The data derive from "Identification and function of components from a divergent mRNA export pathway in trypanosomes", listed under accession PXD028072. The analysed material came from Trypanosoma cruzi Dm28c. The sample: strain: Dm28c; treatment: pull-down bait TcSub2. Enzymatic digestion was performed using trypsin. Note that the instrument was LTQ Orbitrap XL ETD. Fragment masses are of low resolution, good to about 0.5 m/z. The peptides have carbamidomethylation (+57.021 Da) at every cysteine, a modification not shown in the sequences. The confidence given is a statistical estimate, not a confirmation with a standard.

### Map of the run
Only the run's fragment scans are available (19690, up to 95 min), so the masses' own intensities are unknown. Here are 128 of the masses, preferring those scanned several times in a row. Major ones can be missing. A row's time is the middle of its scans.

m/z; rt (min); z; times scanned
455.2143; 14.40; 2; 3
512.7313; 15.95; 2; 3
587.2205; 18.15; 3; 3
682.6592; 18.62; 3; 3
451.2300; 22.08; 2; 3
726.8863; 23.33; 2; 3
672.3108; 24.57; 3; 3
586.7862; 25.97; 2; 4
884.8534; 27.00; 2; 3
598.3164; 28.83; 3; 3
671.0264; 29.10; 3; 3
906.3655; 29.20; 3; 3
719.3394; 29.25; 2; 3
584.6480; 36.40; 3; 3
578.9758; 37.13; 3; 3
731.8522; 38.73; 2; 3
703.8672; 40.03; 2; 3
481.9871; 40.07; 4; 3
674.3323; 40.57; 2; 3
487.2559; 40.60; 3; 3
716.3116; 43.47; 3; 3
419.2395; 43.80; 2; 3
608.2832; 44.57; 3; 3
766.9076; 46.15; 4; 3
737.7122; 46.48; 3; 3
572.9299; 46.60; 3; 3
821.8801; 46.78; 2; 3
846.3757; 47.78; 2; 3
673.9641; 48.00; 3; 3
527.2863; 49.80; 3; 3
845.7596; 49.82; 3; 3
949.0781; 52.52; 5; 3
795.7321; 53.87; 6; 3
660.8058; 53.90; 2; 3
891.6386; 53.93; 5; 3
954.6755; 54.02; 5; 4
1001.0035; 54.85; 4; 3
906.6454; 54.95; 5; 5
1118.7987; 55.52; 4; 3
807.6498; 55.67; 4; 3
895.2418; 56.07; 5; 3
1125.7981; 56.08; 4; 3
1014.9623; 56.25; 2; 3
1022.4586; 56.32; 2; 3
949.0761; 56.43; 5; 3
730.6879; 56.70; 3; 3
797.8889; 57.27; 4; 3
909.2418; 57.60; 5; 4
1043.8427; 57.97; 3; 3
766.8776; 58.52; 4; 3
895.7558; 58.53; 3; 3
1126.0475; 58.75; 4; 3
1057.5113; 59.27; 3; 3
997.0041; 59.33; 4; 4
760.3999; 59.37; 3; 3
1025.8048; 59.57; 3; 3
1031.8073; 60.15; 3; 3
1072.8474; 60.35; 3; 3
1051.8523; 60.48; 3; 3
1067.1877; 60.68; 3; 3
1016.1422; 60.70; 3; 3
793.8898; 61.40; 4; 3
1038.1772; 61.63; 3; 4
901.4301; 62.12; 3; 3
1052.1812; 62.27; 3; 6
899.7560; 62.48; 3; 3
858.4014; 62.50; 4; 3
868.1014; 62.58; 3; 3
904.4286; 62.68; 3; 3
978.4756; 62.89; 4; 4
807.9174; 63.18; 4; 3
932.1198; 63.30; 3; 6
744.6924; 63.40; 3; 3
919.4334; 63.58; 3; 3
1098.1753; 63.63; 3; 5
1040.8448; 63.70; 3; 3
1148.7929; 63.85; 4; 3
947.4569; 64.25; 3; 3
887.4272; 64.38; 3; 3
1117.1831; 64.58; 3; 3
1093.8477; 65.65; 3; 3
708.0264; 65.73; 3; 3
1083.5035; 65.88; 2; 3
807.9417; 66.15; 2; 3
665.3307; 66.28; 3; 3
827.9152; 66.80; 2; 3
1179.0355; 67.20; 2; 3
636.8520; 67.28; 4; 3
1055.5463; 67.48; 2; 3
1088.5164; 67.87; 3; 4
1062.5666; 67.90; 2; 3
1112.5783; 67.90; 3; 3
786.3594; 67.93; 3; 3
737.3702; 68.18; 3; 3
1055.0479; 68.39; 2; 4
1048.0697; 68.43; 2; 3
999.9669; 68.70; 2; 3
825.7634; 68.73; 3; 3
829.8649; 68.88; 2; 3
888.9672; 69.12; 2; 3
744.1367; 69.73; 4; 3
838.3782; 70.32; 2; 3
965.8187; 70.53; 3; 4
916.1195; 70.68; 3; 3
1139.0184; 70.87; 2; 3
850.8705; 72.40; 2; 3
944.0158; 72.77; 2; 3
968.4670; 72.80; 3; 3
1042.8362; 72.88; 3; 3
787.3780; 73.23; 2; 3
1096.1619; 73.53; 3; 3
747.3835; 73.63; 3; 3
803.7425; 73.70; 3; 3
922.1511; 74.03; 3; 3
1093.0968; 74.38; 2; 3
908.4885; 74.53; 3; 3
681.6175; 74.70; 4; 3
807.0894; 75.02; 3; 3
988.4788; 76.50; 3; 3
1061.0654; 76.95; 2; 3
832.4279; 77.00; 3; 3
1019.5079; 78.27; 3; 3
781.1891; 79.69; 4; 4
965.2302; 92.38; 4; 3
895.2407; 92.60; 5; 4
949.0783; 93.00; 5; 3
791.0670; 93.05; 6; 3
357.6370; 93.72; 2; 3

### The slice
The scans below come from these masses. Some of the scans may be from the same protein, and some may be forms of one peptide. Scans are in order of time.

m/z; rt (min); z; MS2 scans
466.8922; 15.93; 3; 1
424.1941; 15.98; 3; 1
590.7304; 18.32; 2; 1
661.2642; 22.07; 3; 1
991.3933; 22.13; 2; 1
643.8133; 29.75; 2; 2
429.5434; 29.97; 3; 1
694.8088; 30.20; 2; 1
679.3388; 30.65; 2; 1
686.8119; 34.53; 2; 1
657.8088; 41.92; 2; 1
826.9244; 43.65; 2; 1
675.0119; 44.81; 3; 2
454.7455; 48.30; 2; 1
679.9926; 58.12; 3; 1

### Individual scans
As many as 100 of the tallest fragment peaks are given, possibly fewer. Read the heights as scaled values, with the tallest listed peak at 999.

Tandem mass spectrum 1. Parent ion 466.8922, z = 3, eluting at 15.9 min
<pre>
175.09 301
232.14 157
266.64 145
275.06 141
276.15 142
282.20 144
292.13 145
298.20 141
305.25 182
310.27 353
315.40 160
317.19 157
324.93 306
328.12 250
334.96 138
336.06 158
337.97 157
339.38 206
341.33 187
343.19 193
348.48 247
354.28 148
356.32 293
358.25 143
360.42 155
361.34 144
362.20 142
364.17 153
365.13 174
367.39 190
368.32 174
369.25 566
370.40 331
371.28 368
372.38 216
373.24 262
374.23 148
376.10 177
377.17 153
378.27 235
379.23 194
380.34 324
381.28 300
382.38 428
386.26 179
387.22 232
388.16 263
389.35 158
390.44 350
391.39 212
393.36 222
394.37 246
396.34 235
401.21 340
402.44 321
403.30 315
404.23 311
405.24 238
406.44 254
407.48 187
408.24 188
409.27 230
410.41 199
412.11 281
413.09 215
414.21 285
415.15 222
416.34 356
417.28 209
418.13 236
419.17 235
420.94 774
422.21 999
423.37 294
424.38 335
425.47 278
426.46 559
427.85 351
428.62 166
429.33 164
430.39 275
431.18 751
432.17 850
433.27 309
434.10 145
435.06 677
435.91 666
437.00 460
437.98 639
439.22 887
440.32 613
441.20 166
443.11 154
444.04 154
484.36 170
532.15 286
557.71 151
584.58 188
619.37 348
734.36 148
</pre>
Candidate sequences:
1. KRHENDSYHGR (0.99)
Source protein: Putative RNA-binding protein (C4B63_9g235, A0A2V2VVN6)
Interpreted peaks: 175.09: y1; 232.14: y2; 310.27: y5 2+; 369.25: y3; 422.21: b3; 423.37: b3 13C; 584.58: b9 2+; 619.37: y5; 734.36: y6

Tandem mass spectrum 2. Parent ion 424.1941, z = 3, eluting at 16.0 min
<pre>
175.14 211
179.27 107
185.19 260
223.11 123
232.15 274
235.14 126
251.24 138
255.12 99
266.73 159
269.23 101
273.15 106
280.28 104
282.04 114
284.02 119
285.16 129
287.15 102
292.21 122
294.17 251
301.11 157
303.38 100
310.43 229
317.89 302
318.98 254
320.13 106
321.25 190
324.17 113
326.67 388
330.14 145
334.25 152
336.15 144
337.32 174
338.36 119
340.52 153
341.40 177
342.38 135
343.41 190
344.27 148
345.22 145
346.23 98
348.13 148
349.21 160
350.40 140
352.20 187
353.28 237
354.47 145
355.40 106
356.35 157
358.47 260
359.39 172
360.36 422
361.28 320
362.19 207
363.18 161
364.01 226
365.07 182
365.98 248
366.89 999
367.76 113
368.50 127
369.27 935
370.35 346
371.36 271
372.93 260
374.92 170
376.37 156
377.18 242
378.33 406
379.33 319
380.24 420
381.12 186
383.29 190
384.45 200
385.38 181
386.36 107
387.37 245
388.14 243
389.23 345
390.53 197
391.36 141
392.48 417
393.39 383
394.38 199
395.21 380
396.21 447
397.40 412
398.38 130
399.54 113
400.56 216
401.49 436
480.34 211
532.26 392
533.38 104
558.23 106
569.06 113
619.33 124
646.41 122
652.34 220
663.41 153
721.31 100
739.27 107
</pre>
Against scan 1, this peptide measures about 128.09 Da lighter. The peaks in common include that scan's y1, y2, y3, y5 and y5 2+. Moved by the same mass: that scan's b3 to 294.17 (b2 here).
Candidate sequences:
1. RHENDSYHGR (0.99)
Source protein: Putative RNA-binding protein (C4B63_9g235, A0A2V2VVN6)
Interpreted peaks: 175.14: y1; 232.15: y2; 294.17: b2; 310.43: y5 2+; 326.67: b5 2+ or y8 3+; 369.27: y3; 395.21: a3; 532.26: y4; 533.38: y4 13C; 619.33: y5; 652.34: b5; 739.27: b6

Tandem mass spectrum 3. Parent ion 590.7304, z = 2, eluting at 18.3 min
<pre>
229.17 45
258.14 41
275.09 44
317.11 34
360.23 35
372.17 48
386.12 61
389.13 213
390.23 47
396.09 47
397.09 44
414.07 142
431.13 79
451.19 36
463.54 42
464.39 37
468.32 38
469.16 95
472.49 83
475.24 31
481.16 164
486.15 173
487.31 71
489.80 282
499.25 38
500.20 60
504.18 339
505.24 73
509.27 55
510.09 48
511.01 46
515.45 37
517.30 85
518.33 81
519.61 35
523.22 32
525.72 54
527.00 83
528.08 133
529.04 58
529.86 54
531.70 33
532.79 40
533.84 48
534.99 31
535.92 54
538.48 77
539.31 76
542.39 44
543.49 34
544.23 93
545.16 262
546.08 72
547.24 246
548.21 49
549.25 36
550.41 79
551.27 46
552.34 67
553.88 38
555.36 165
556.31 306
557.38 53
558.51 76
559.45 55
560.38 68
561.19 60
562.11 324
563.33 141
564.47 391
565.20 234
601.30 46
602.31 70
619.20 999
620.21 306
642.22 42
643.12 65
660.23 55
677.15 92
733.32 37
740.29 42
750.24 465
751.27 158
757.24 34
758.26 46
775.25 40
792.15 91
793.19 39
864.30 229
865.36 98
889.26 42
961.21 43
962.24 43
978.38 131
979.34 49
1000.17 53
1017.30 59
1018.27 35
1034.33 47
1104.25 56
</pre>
Candidate sequences:
1. SDNNMDDNQK (0.99)
Source protein: Putative RNA-binding protein (C4B63_9g235, A0A2V2VVN6)
Interpreted peaks: 275.09: y2; 317.11: b3; 372.17: y3-NH3; 389.13: y3; 390.23: y3 13C; 414.07: b4-NH3; 431.13: b4; 486.15: y4-H2O; 487.31: y4-H2O 13C; 489.80: y8 2+; 504.18: y4; 505.24: y4 13C; 545.16: b5-NH3; 546.08: b5-NH3 13C; 547.24: y9 2+; 562.11: b5; 619.20: y5; 620.21: y5 13C; 660.23: b6-NH3; 677.15: b6; 750.24: y6; 751.27: y6 13C; 775.25: b7-NH3; 792.15: b7; 793.19: b7 13C; 864.30: y7; 865.36: y7 13C; 889.26: b8-NH3; 978.38: y8; 979.34: y8 13C; 1017.30: b9-NH3; 1018.27: b9-NH3 13C; 1034.33: b9

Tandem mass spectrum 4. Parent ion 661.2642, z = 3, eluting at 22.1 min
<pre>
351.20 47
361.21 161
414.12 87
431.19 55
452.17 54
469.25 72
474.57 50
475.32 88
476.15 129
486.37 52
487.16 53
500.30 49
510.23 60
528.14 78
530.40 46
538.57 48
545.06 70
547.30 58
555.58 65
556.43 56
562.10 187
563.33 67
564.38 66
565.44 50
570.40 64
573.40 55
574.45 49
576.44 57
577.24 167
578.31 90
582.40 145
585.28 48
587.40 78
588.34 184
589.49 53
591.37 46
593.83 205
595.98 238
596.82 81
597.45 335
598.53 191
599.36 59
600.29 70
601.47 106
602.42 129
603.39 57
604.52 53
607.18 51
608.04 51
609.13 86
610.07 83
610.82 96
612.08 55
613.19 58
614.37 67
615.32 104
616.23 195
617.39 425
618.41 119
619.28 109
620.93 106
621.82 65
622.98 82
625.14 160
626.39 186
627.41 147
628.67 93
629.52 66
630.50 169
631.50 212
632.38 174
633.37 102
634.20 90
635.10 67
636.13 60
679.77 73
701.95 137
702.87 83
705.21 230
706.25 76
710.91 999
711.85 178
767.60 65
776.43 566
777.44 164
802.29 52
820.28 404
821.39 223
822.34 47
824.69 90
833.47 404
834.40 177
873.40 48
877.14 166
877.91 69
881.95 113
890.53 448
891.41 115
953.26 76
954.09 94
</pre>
Against scan 3, the neutral mass is about 801.32 Da heavier. Recurring here: that scan's b4 and b5. Shifted by that mass, divided by the ion's charge: that scan's y8 2+ to 890.53 (y16 2+ here).
Candidate sequences:
1. SDNNMDDNQKN[Deamidated]GATDGER (0.95)
Source protein: Putative RNA-binding protein (C4B63_9g235, A0A2V2VVN6)
Interpreted peaks: 361.21: y3; 431.19: b4; 476.15: y4; 545.06: b5-NH3; 562.10: b5; 577.24: y5; 595.98: y11 2+; 705.21: y7; 706.25: y7 13C; 710.91: y13 2+; 776.43: y14 2+; 820.28: y8; 821.39: y8 13C; 833.47: y15 2+; 890.53: y16 2+

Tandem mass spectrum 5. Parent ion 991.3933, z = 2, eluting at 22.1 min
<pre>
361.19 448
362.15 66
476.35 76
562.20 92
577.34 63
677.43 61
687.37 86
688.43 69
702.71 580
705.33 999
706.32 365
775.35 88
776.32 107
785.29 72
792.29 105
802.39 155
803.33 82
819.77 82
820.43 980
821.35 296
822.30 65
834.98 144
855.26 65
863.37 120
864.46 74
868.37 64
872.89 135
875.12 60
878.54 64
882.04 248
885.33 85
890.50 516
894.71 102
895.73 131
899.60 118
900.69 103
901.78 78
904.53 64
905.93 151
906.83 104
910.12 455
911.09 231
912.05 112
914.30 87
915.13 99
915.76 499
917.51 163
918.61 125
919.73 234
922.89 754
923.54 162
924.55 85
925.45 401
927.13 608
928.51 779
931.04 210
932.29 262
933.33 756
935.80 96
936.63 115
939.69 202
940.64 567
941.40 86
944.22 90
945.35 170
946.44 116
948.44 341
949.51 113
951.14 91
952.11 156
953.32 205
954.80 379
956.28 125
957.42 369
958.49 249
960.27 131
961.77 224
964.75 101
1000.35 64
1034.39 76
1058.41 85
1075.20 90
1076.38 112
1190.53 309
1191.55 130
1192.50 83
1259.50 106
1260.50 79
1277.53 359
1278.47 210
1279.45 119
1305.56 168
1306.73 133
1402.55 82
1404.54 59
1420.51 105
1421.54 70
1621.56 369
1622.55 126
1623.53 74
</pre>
Same neutral mass as scan 4, at another charge and at about the same time. Recurring here: that scan's b5, y3, y4, y5, y7, y8, y14 2+ and y16 2+.
Candidate sequences:
1. SDNNMDDNQKN[Deamidated]GATDGER (0.99)
Source protein: Putative RNA-binding protein (C4B63_9g235, A0A2V2VVN6)
Interpreted peaks: 361.19: y3; 362.15: y3 13C; 476.35: y4; 562.20: b5; 577.34: y5; 705.33: y7; 706.32: y7 13C; 776.32: y14 2+; 792.29: b7; 820.43: y8; 821.35: y8 13C; 890.50: y16 2+; 904.53: b17 2+; 948.44: y9; 949.51: y9 13C; 1034.39: b9; 1076.38: y10; 1190.53: y11; 1191.55: y11 13C; 1259.50: b11-H2O; 1277.53: b11; 1278.47: b11 13C; 1305.56: y12; 1306.73: y12 13C; 1402.55: y13-H2O; 1420.51: y13; 1421.54: y13 13C; 1621.56: b15; 1622.55: b15 13C

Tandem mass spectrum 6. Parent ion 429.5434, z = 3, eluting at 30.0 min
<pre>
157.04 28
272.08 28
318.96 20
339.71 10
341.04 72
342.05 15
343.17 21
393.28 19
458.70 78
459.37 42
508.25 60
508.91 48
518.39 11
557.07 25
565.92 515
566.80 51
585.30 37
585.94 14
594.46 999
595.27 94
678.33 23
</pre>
Candidate sequences:
1. VGDVTHCTLER (0.99)
Source protein: Putative RNA-binding protein (C4B63_9g235, A0A2V2VVN6)
Interpreted peaks: 157.04: b2; 272.08: b3; 343.17: a4; 458.70: y7 2+; 508.25: y8 2+; 565.92: y9 2+; 585.30: y10-H2O 2+; 594.46: y10 2+; 678.33: y5

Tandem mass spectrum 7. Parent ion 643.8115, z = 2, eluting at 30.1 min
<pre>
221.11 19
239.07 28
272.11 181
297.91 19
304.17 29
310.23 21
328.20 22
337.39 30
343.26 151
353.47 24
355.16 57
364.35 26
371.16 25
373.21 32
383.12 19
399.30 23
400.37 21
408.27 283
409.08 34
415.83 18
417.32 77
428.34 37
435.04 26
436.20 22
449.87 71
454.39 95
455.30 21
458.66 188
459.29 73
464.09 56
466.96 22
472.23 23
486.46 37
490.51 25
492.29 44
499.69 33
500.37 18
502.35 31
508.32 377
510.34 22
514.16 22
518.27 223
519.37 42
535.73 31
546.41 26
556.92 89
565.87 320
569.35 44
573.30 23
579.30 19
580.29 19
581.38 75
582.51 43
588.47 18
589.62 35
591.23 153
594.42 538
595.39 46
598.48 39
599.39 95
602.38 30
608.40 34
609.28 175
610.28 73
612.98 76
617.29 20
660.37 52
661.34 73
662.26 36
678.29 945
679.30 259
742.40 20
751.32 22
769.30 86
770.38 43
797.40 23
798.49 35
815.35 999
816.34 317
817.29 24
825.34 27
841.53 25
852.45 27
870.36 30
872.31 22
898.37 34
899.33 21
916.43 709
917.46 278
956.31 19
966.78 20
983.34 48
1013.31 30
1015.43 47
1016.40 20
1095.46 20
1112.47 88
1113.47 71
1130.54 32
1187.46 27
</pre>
Same neutral mass as scan 6, in a different charge state and at about the same time. Recurring here: scan 6's b3, y5, y7 2+, y8 2+, y9 2+ and y10 2+.
Candidate sequences:
1. VGDVTHCTLER (0.99)
Source protein: Putative RNA-binding protein (C4B63_9g235, A0A2V2VVN6)
Interpreted peaks: 272.11: b3; 304.17: y2; 343.26: a4; 371.16: b4; 408.27: y6 2+; 417.32: y3; 458.66: y7 2+; 472.23: b5; 508.32: y8 2+; 518.27: y4; 519.37: y4 13C; 556.92: b10 2+ or y9-H2O 2+; 565.87: y9 2+; 591.23: b6-H2O; 594.42: y10 2+; 609.28: b6; 610.28: b6 13C; 660.37: y5-H2O; 678.29: y5; 679.30: y5 13C; 751.32: b7-H2O; 769.30: b7; 770.38: b7 13C; 797.40: y6-H2O; 815.35: y6; 816.34: y6 13C; 870.36: b8; 898.37: y7-H2O; 916.43: y7; 917.46: y7 13C; 1015.43: y8; 1016.40: y8 13C; 1112.47: b10; 1130.54: y9; 1187.46: y10

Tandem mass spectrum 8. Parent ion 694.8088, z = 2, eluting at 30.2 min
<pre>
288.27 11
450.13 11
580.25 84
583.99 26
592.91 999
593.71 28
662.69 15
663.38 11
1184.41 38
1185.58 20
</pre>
Candidate sequences:
1. GM[Oxidation]PPNTNEEDLR (0.60)
Source protein: a variant or close relative of Putative RNA-binding protein (C4B63_9g235, A0A2V2VVN6), if the peptide is right
Interpreted peaks: 288.27: y2; 583.99: y10-H2O 2+; 592.91: y10 2+; 1184.41: y10; 1185.58: y10 13C

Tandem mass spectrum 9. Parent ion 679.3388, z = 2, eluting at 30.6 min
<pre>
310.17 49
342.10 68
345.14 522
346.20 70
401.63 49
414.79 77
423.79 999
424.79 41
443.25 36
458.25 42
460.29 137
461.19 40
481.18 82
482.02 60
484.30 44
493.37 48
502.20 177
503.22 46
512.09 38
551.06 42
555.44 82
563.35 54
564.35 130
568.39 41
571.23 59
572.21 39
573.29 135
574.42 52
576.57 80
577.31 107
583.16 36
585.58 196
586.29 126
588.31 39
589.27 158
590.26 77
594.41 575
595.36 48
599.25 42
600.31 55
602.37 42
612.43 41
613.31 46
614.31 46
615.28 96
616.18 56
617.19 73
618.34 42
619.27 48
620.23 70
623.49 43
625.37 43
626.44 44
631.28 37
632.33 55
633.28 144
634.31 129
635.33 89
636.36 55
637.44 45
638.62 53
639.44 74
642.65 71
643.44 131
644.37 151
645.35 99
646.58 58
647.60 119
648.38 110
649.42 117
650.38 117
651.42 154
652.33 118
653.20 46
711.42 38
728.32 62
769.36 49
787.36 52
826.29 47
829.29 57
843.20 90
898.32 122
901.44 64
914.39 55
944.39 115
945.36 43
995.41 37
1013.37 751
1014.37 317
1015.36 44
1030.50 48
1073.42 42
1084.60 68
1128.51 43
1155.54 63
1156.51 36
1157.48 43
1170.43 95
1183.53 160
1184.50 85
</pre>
Candidate sequences:
1. GLPEDTREDAVR (0.99)
Source protein: Putative RNA-binding protein (C4B63_9g235, A0A2V2VVN6)
Interpreted peaks: 345.14: y3; 423.79: y7 2+; 460.29: y4; 461.19: y4 13C; 481.18: y8 2+; 512.09: b5; 571.23: y5-H2O; 589.27: y5; 590.26: y5 13C; 594.41: y10 2+; 613.31: b6; 728.32: y6-NH3; 769.36: b7; 898.32: b8; 944.39: y8-NH3; 945.36: y8-NH3 13C; 995.41: b9-H2O; 1013.37: b9; 1014.37: b9 13C; 1073.42: y9-NH3; 1155.54: a11; 1183.53: b11; 1184.50: b11 13C

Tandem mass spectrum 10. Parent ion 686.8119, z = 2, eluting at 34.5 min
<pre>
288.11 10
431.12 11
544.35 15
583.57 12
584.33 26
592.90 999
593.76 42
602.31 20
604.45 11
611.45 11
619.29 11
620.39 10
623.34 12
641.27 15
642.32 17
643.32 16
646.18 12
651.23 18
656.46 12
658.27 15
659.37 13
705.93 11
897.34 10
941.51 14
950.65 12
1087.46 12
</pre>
Candidate sequences:
1. GMPPNTNEEDLR (0.80)
Source protein: a variant or close relative of Putative RNA-binding protein (C4B63_9g235, A0A2V2VVN6), if the peptide is right
Interpreted peaks: 592.90: y10 2+

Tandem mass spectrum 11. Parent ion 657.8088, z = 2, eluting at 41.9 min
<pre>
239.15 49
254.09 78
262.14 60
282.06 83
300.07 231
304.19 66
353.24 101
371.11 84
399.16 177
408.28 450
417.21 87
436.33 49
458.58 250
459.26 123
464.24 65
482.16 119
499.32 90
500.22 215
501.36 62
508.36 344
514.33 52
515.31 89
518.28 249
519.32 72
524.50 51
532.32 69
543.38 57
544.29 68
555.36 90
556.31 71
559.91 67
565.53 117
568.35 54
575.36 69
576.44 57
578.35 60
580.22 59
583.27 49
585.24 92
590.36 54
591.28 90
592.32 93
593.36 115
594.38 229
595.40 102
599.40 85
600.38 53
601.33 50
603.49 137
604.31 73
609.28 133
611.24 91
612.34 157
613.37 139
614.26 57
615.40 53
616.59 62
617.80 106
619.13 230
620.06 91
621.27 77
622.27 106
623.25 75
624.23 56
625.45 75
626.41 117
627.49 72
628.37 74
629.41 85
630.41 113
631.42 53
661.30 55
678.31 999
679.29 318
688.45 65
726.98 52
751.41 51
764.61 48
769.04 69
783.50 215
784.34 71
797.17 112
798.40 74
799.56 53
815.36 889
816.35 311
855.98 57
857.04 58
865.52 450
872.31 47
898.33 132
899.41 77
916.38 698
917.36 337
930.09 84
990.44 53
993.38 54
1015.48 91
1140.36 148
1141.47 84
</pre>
Compared with scan 7, the neutral mass is about 27.99 Da heavier. The peaks in common include scan 7's y4, y5, y6, y6 2+, y7, y8, y8 2+ and y10 2+. Moved by the same mass: that scan's b3 to 300.07, b4 to 399.16, b5 to 500.22, b7 to 797.17, b8 to 898.33.
Candidate sequences:
1. [Formyl]-VGDVTHCTLER (0.90)
Source protein: Putative RNA-binding protein (C4B63_9g235, A0A2V2VVN6)
Interpreted peaks: 282.06: b3-H2O; 300.07: b3; 304.19: y2; 371.11: a4; 399.16: b4; 408.28: y6 2+; 417.21: y3; 482.16: b5-H2O; 500.22: b5; 501.36: b5 13C; 508.36: y8 2+; 518.28: y4; 519.32: y4 13C; 594.38: y10 2+; 609.28: a6; 661.30: y5-NH3; 678.31: y5; 679.29: y5 13C; 797.17: b7; 815.36: y6; 816.35: y6 13C; 898.33: b8; 916.38: y7; 917.36: y7 13C; 993.38: b9-H2O; 1015.48: y8; 1140.36: b10; 1141.47: b10 13C

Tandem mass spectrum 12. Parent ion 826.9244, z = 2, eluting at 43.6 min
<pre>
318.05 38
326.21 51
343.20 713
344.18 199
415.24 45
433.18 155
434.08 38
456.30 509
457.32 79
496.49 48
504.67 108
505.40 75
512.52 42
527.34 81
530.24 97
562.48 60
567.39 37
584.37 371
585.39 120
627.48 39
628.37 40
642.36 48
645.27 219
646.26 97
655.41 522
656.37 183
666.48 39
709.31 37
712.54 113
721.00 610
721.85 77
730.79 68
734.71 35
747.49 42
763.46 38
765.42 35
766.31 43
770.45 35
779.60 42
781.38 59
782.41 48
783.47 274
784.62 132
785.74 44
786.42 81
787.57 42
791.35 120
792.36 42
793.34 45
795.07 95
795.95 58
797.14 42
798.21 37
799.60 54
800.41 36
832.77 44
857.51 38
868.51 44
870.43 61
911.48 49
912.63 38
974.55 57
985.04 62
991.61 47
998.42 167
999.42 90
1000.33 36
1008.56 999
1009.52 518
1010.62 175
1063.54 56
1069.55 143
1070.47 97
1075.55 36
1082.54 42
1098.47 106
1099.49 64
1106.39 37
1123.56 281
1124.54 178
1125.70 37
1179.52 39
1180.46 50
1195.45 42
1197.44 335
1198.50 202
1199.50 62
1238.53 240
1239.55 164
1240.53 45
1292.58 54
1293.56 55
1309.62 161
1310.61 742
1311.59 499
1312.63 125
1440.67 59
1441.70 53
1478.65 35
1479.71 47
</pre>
Candidate sequences:
1. IVMADDPQQAQLPAR (0.90)
2. LVMADDPQQAQLPAR (0.10)
Source protein: G10 protein (TCDM_06572, V5AWF3)
Interpreted peaks (top candidate): 343.20: y3; 344.18: b3; 415.24: b4; 456.30: y4; 457.32: y4 13C; 504.67: y9 2+; 530.24: b5; 567.39: y5-NH3; 584.37: y5; 585.39: y5 13C; 645.27: b6; 646.26: b6 13C; 655.41: y6; 656.37: y6 13C; 721.00: y13 2+; 765.42: y7-H2O; 770.45: y14 2+; 783.47: y7; 784.62: y7 13C; 870.43: b8; 911.48: y8; 991.61: y9-NH3; 998.42: b9; 999.42: b9 13C; 1008.56: y9; 1009.52: y9 13C; 1069.55: b10; 1070.47: b10 13C; 1123.56: y10; 1124.54: y10 13C; 1179.52: b11-H2O; 1180.46: b11-NH3; 1197.44: b11; 1198.50: b11 13C; 1238.53: y11; 1239.55: y11 13C; 1293.56: b12-NH3; 1309.62: y12; 1310.61: b12; 1311.59: b12 13C; 1440.67: y13; 1441.70: y13 13C; 1478.65: b14

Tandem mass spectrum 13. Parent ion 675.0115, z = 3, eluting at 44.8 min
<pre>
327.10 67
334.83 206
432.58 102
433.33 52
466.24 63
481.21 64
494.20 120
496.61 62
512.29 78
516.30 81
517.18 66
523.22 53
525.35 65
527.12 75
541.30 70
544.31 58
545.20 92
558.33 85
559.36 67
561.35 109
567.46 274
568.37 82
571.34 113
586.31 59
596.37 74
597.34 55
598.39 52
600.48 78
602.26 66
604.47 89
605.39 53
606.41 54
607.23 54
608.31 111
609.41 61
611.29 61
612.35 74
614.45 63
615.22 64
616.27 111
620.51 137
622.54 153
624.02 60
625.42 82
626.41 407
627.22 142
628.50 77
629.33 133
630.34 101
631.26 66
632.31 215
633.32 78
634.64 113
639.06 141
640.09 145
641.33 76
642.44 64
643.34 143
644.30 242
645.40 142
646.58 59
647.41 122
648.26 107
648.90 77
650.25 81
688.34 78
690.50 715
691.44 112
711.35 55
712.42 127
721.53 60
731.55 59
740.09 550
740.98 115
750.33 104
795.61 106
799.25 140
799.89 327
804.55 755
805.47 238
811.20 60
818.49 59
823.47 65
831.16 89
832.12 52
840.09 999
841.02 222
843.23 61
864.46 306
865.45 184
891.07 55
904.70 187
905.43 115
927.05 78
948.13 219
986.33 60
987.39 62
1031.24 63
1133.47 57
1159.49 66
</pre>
Candidate sequences:
1. GASEAEVGNSEKPVPPLWR (0.99)
Source protein: G10 protein (TCDM_06572, V5AWF3)
Interpreted peaks: 327.10: b4-H2O; 334.83: y5 2+; 516.30: b11 2+; 545.20: b6; 561.35: y9 2+; 571.34: y4; 626.41: b7-H2O or y17-H2O 3+; 644.30: b7; 690.50: y12 2+; 740.09: y13 2+; 750.33: y6-NH3; 804.55: y14 2+; 840.09: y15 2+; 864.46: y7; 865.45: y7 13C; 904.70: y16 2+; 948.13: y17 2+; 1159.49: b12

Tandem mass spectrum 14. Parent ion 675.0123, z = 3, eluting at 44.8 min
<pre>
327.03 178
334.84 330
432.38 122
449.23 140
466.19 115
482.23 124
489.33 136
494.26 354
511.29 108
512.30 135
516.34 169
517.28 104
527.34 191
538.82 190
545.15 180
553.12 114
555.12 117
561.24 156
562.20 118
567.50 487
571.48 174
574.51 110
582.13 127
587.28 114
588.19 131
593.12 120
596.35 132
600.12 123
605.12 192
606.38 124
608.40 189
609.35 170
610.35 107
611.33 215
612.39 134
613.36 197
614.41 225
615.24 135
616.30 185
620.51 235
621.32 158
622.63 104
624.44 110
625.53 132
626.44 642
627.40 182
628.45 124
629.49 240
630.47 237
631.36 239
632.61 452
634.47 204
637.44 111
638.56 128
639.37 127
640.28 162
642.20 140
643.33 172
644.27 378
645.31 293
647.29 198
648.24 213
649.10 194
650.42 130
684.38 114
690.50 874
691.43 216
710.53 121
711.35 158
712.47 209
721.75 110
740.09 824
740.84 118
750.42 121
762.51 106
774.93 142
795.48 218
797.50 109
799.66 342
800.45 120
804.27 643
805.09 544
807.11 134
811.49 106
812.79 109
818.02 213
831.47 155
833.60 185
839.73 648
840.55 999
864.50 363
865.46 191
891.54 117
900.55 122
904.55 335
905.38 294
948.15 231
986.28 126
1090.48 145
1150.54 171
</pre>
The same precursor as scan 13 and at about the same time. The peaks in common include scan 13's y5 2+, y7, y12 2+, y13 2+, y14 2+, y15 2+, y16 2+ and y17 2+.
Candidate sequences:
1. GASEAEVGNSEKPVPPLWR (0.99)
Source protein: G10 protein (TCDM_06572, V5AWF3)
Interpreted peaks: 334.84: y5 2+; 516.34: b11 2+; 545.15: b6; 571.48: y4 or b12-H2O 2+; 605.12: y10 2+; 632.61: y17 3+; 644.27: b7; 690.50: y12 2+; 740.09: y13 2+; 804.27: y14 2+; 839.73: y15 2+; 864.50: y7; 865.46: y7 13C; 904.55: y16 2+; 948.15: y17 2+

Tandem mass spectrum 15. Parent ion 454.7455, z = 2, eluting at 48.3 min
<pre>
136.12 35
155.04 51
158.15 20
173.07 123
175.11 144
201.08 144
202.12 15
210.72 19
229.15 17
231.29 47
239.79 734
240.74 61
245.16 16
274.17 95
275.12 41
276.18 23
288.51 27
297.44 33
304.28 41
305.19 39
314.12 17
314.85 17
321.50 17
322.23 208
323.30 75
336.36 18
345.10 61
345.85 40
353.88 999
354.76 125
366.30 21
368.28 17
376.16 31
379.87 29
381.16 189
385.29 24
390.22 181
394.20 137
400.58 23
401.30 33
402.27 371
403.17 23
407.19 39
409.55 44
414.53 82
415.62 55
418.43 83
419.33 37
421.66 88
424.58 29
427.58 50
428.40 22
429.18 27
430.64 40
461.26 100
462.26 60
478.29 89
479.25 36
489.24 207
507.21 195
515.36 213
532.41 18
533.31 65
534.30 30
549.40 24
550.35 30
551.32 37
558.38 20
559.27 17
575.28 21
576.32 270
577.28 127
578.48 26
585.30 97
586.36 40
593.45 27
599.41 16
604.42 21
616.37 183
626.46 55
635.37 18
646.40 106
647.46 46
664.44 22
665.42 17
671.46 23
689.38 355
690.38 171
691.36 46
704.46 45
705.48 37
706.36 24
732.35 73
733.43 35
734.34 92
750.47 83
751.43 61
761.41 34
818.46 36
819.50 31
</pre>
Candidate sequences:
1. [Acetyl]-SYTIQVR (0.99)
Source protein: Putative RNA-binding protein (C4B63_9g235, A0A2V2VVN6)
Interpreted peaks: 136.12: Y immonium; 175.11: y1; 274.17: y2; 376.16: b3-H2O; 390.22: y6 2+; 394.20: b3; 402.27: y3; 403.17: y3 13C; 489.24: b4-H2O; 507.21: b4; 515.36: y4; 616.37: y5; 734.34: b6; 761.41: y6-H2O

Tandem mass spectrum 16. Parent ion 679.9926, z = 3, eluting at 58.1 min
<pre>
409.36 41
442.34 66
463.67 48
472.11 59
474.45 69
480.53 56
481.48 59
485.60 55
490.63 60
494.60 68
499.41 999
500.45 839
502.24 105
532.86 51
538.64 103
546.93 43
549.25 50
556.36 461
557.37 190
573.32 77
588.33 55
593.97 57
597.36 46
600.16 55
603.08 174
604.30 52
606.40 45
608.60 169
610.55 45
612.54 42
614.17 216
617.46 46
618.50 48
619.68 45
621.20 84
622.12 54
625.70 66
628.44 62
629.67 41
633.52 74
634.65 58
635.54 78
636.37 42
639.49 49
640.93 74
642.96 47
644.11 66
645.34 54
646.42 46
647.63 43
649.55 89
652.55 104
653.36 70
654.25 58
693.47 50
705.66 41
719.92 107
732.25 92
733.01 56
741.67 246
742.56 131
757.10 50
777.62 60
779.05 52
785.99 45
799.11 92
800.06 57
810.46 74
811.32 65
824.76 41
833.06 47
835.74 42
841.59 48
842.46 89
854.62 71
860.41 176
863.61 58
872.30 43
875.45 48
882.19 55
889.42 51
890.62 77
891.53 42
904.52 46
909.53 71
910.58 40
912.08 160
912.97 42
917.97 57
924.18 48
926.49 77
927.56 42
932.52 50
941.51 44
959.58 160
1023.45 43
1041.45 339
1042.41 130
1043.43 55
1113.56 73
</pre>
Candidate sequences:
1. [Formyl]-GLPEDTREDAVRDFFSR (0.55)
2. GLPEDT[Formyl]REDAVRDFFSR (0.30)
Source protein: Putative RNA-binding protein (C4B63_9g235, A0A2V2VVN6)
Interpreted peaks (top candidate): 499.41: y8 2+; 556.36: y4; 557.37: y4 13C; 614.17: y15 3+; 621.20: y10 2+; 741.67: b13 2+ or y12-NH3 2+; 1041.45: b9; 1042.41: b9 13C

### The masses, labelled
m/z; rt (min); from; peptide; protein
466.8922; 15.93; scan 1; KRHENDSYHGR; Putative RNA-binding protein (A0A2V2VVN6)
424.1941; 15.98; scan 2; RHENDSYHGR; Putative RNA-binding protein (A0A2V2VVN6)
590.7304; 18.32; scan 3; SDNNMDDNQK; Putative RNA-binding protein (A0A2V2VVN6)
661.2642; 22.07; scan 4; SDNNMDDNQKN[Deamidated]GATDGER; Putative RNA-binding protein (A0A2V2VVN6)
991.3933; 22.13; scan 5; SDNNMDDNQKN[Deamidated]GATDGER; Putative RNA-binding protein (A0A2V2VVN6)
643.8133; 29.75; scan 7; VGDVTHCTLER; Putative RNA-binding protein (A0A2V2VVN6)
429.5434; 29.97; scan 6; VGDVTHCTLER; Putative RNA-binding protein (A0A2V2VVN6)
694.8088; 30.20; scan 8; GM[Oxidation]PPNTNEEDLR (uncertain); a variant or close relative of Putative RNA-binding protein (A0A2V2VVN6), if the peptide is right
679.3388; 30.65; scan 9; GLPEDTREDAVR; Putative RNA-binding protein (A0A2V2VVN6)
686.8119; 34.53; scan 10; GMPPNTNEEDLR (uncertain); a variant or close relative of Putative RNA-binding protein (A0A2V2VVN6), if the peptide is right
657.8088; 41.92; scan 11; [Formyl]-VGDVTHCTLER; Putative RNA-binding protein (A0A2V2VVN6)
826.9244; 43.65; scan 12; IVMADDPQQAQLPAR; G10 protein (V5AWF3)
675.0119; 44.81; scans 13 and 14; GASEAEVGNSEKPVPPLWR; G10 protein (V5AWF3)
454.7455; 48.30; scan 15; [Acetyl]-SYTIQVR; Putative RNA-binding protein (A0A2V2VVN6)
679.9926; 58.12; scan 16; [Formyl]-GLPEDTREDAVRDFFSR (site uncertain); Putative RNA-binding protein (A0A2V2VVN6)

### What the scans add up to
- Scans 1, 2, 3, 4, 5, 6, 7, 9, 11, 15 and 16: 8 peptides of Putative RNA-binding protein (C4B63_9g235, A0A2V2VVN6). These scans cover residues 2-36 and 71-99 of its 417 residues. Scans 8 and 10 may belong here too.
- Scans 12, 13 and 14: 2 peptides of G10 protein (TCDM_06572, V5AWF3). These scans cover residues 119-133 and 156-174 of its 326 residues.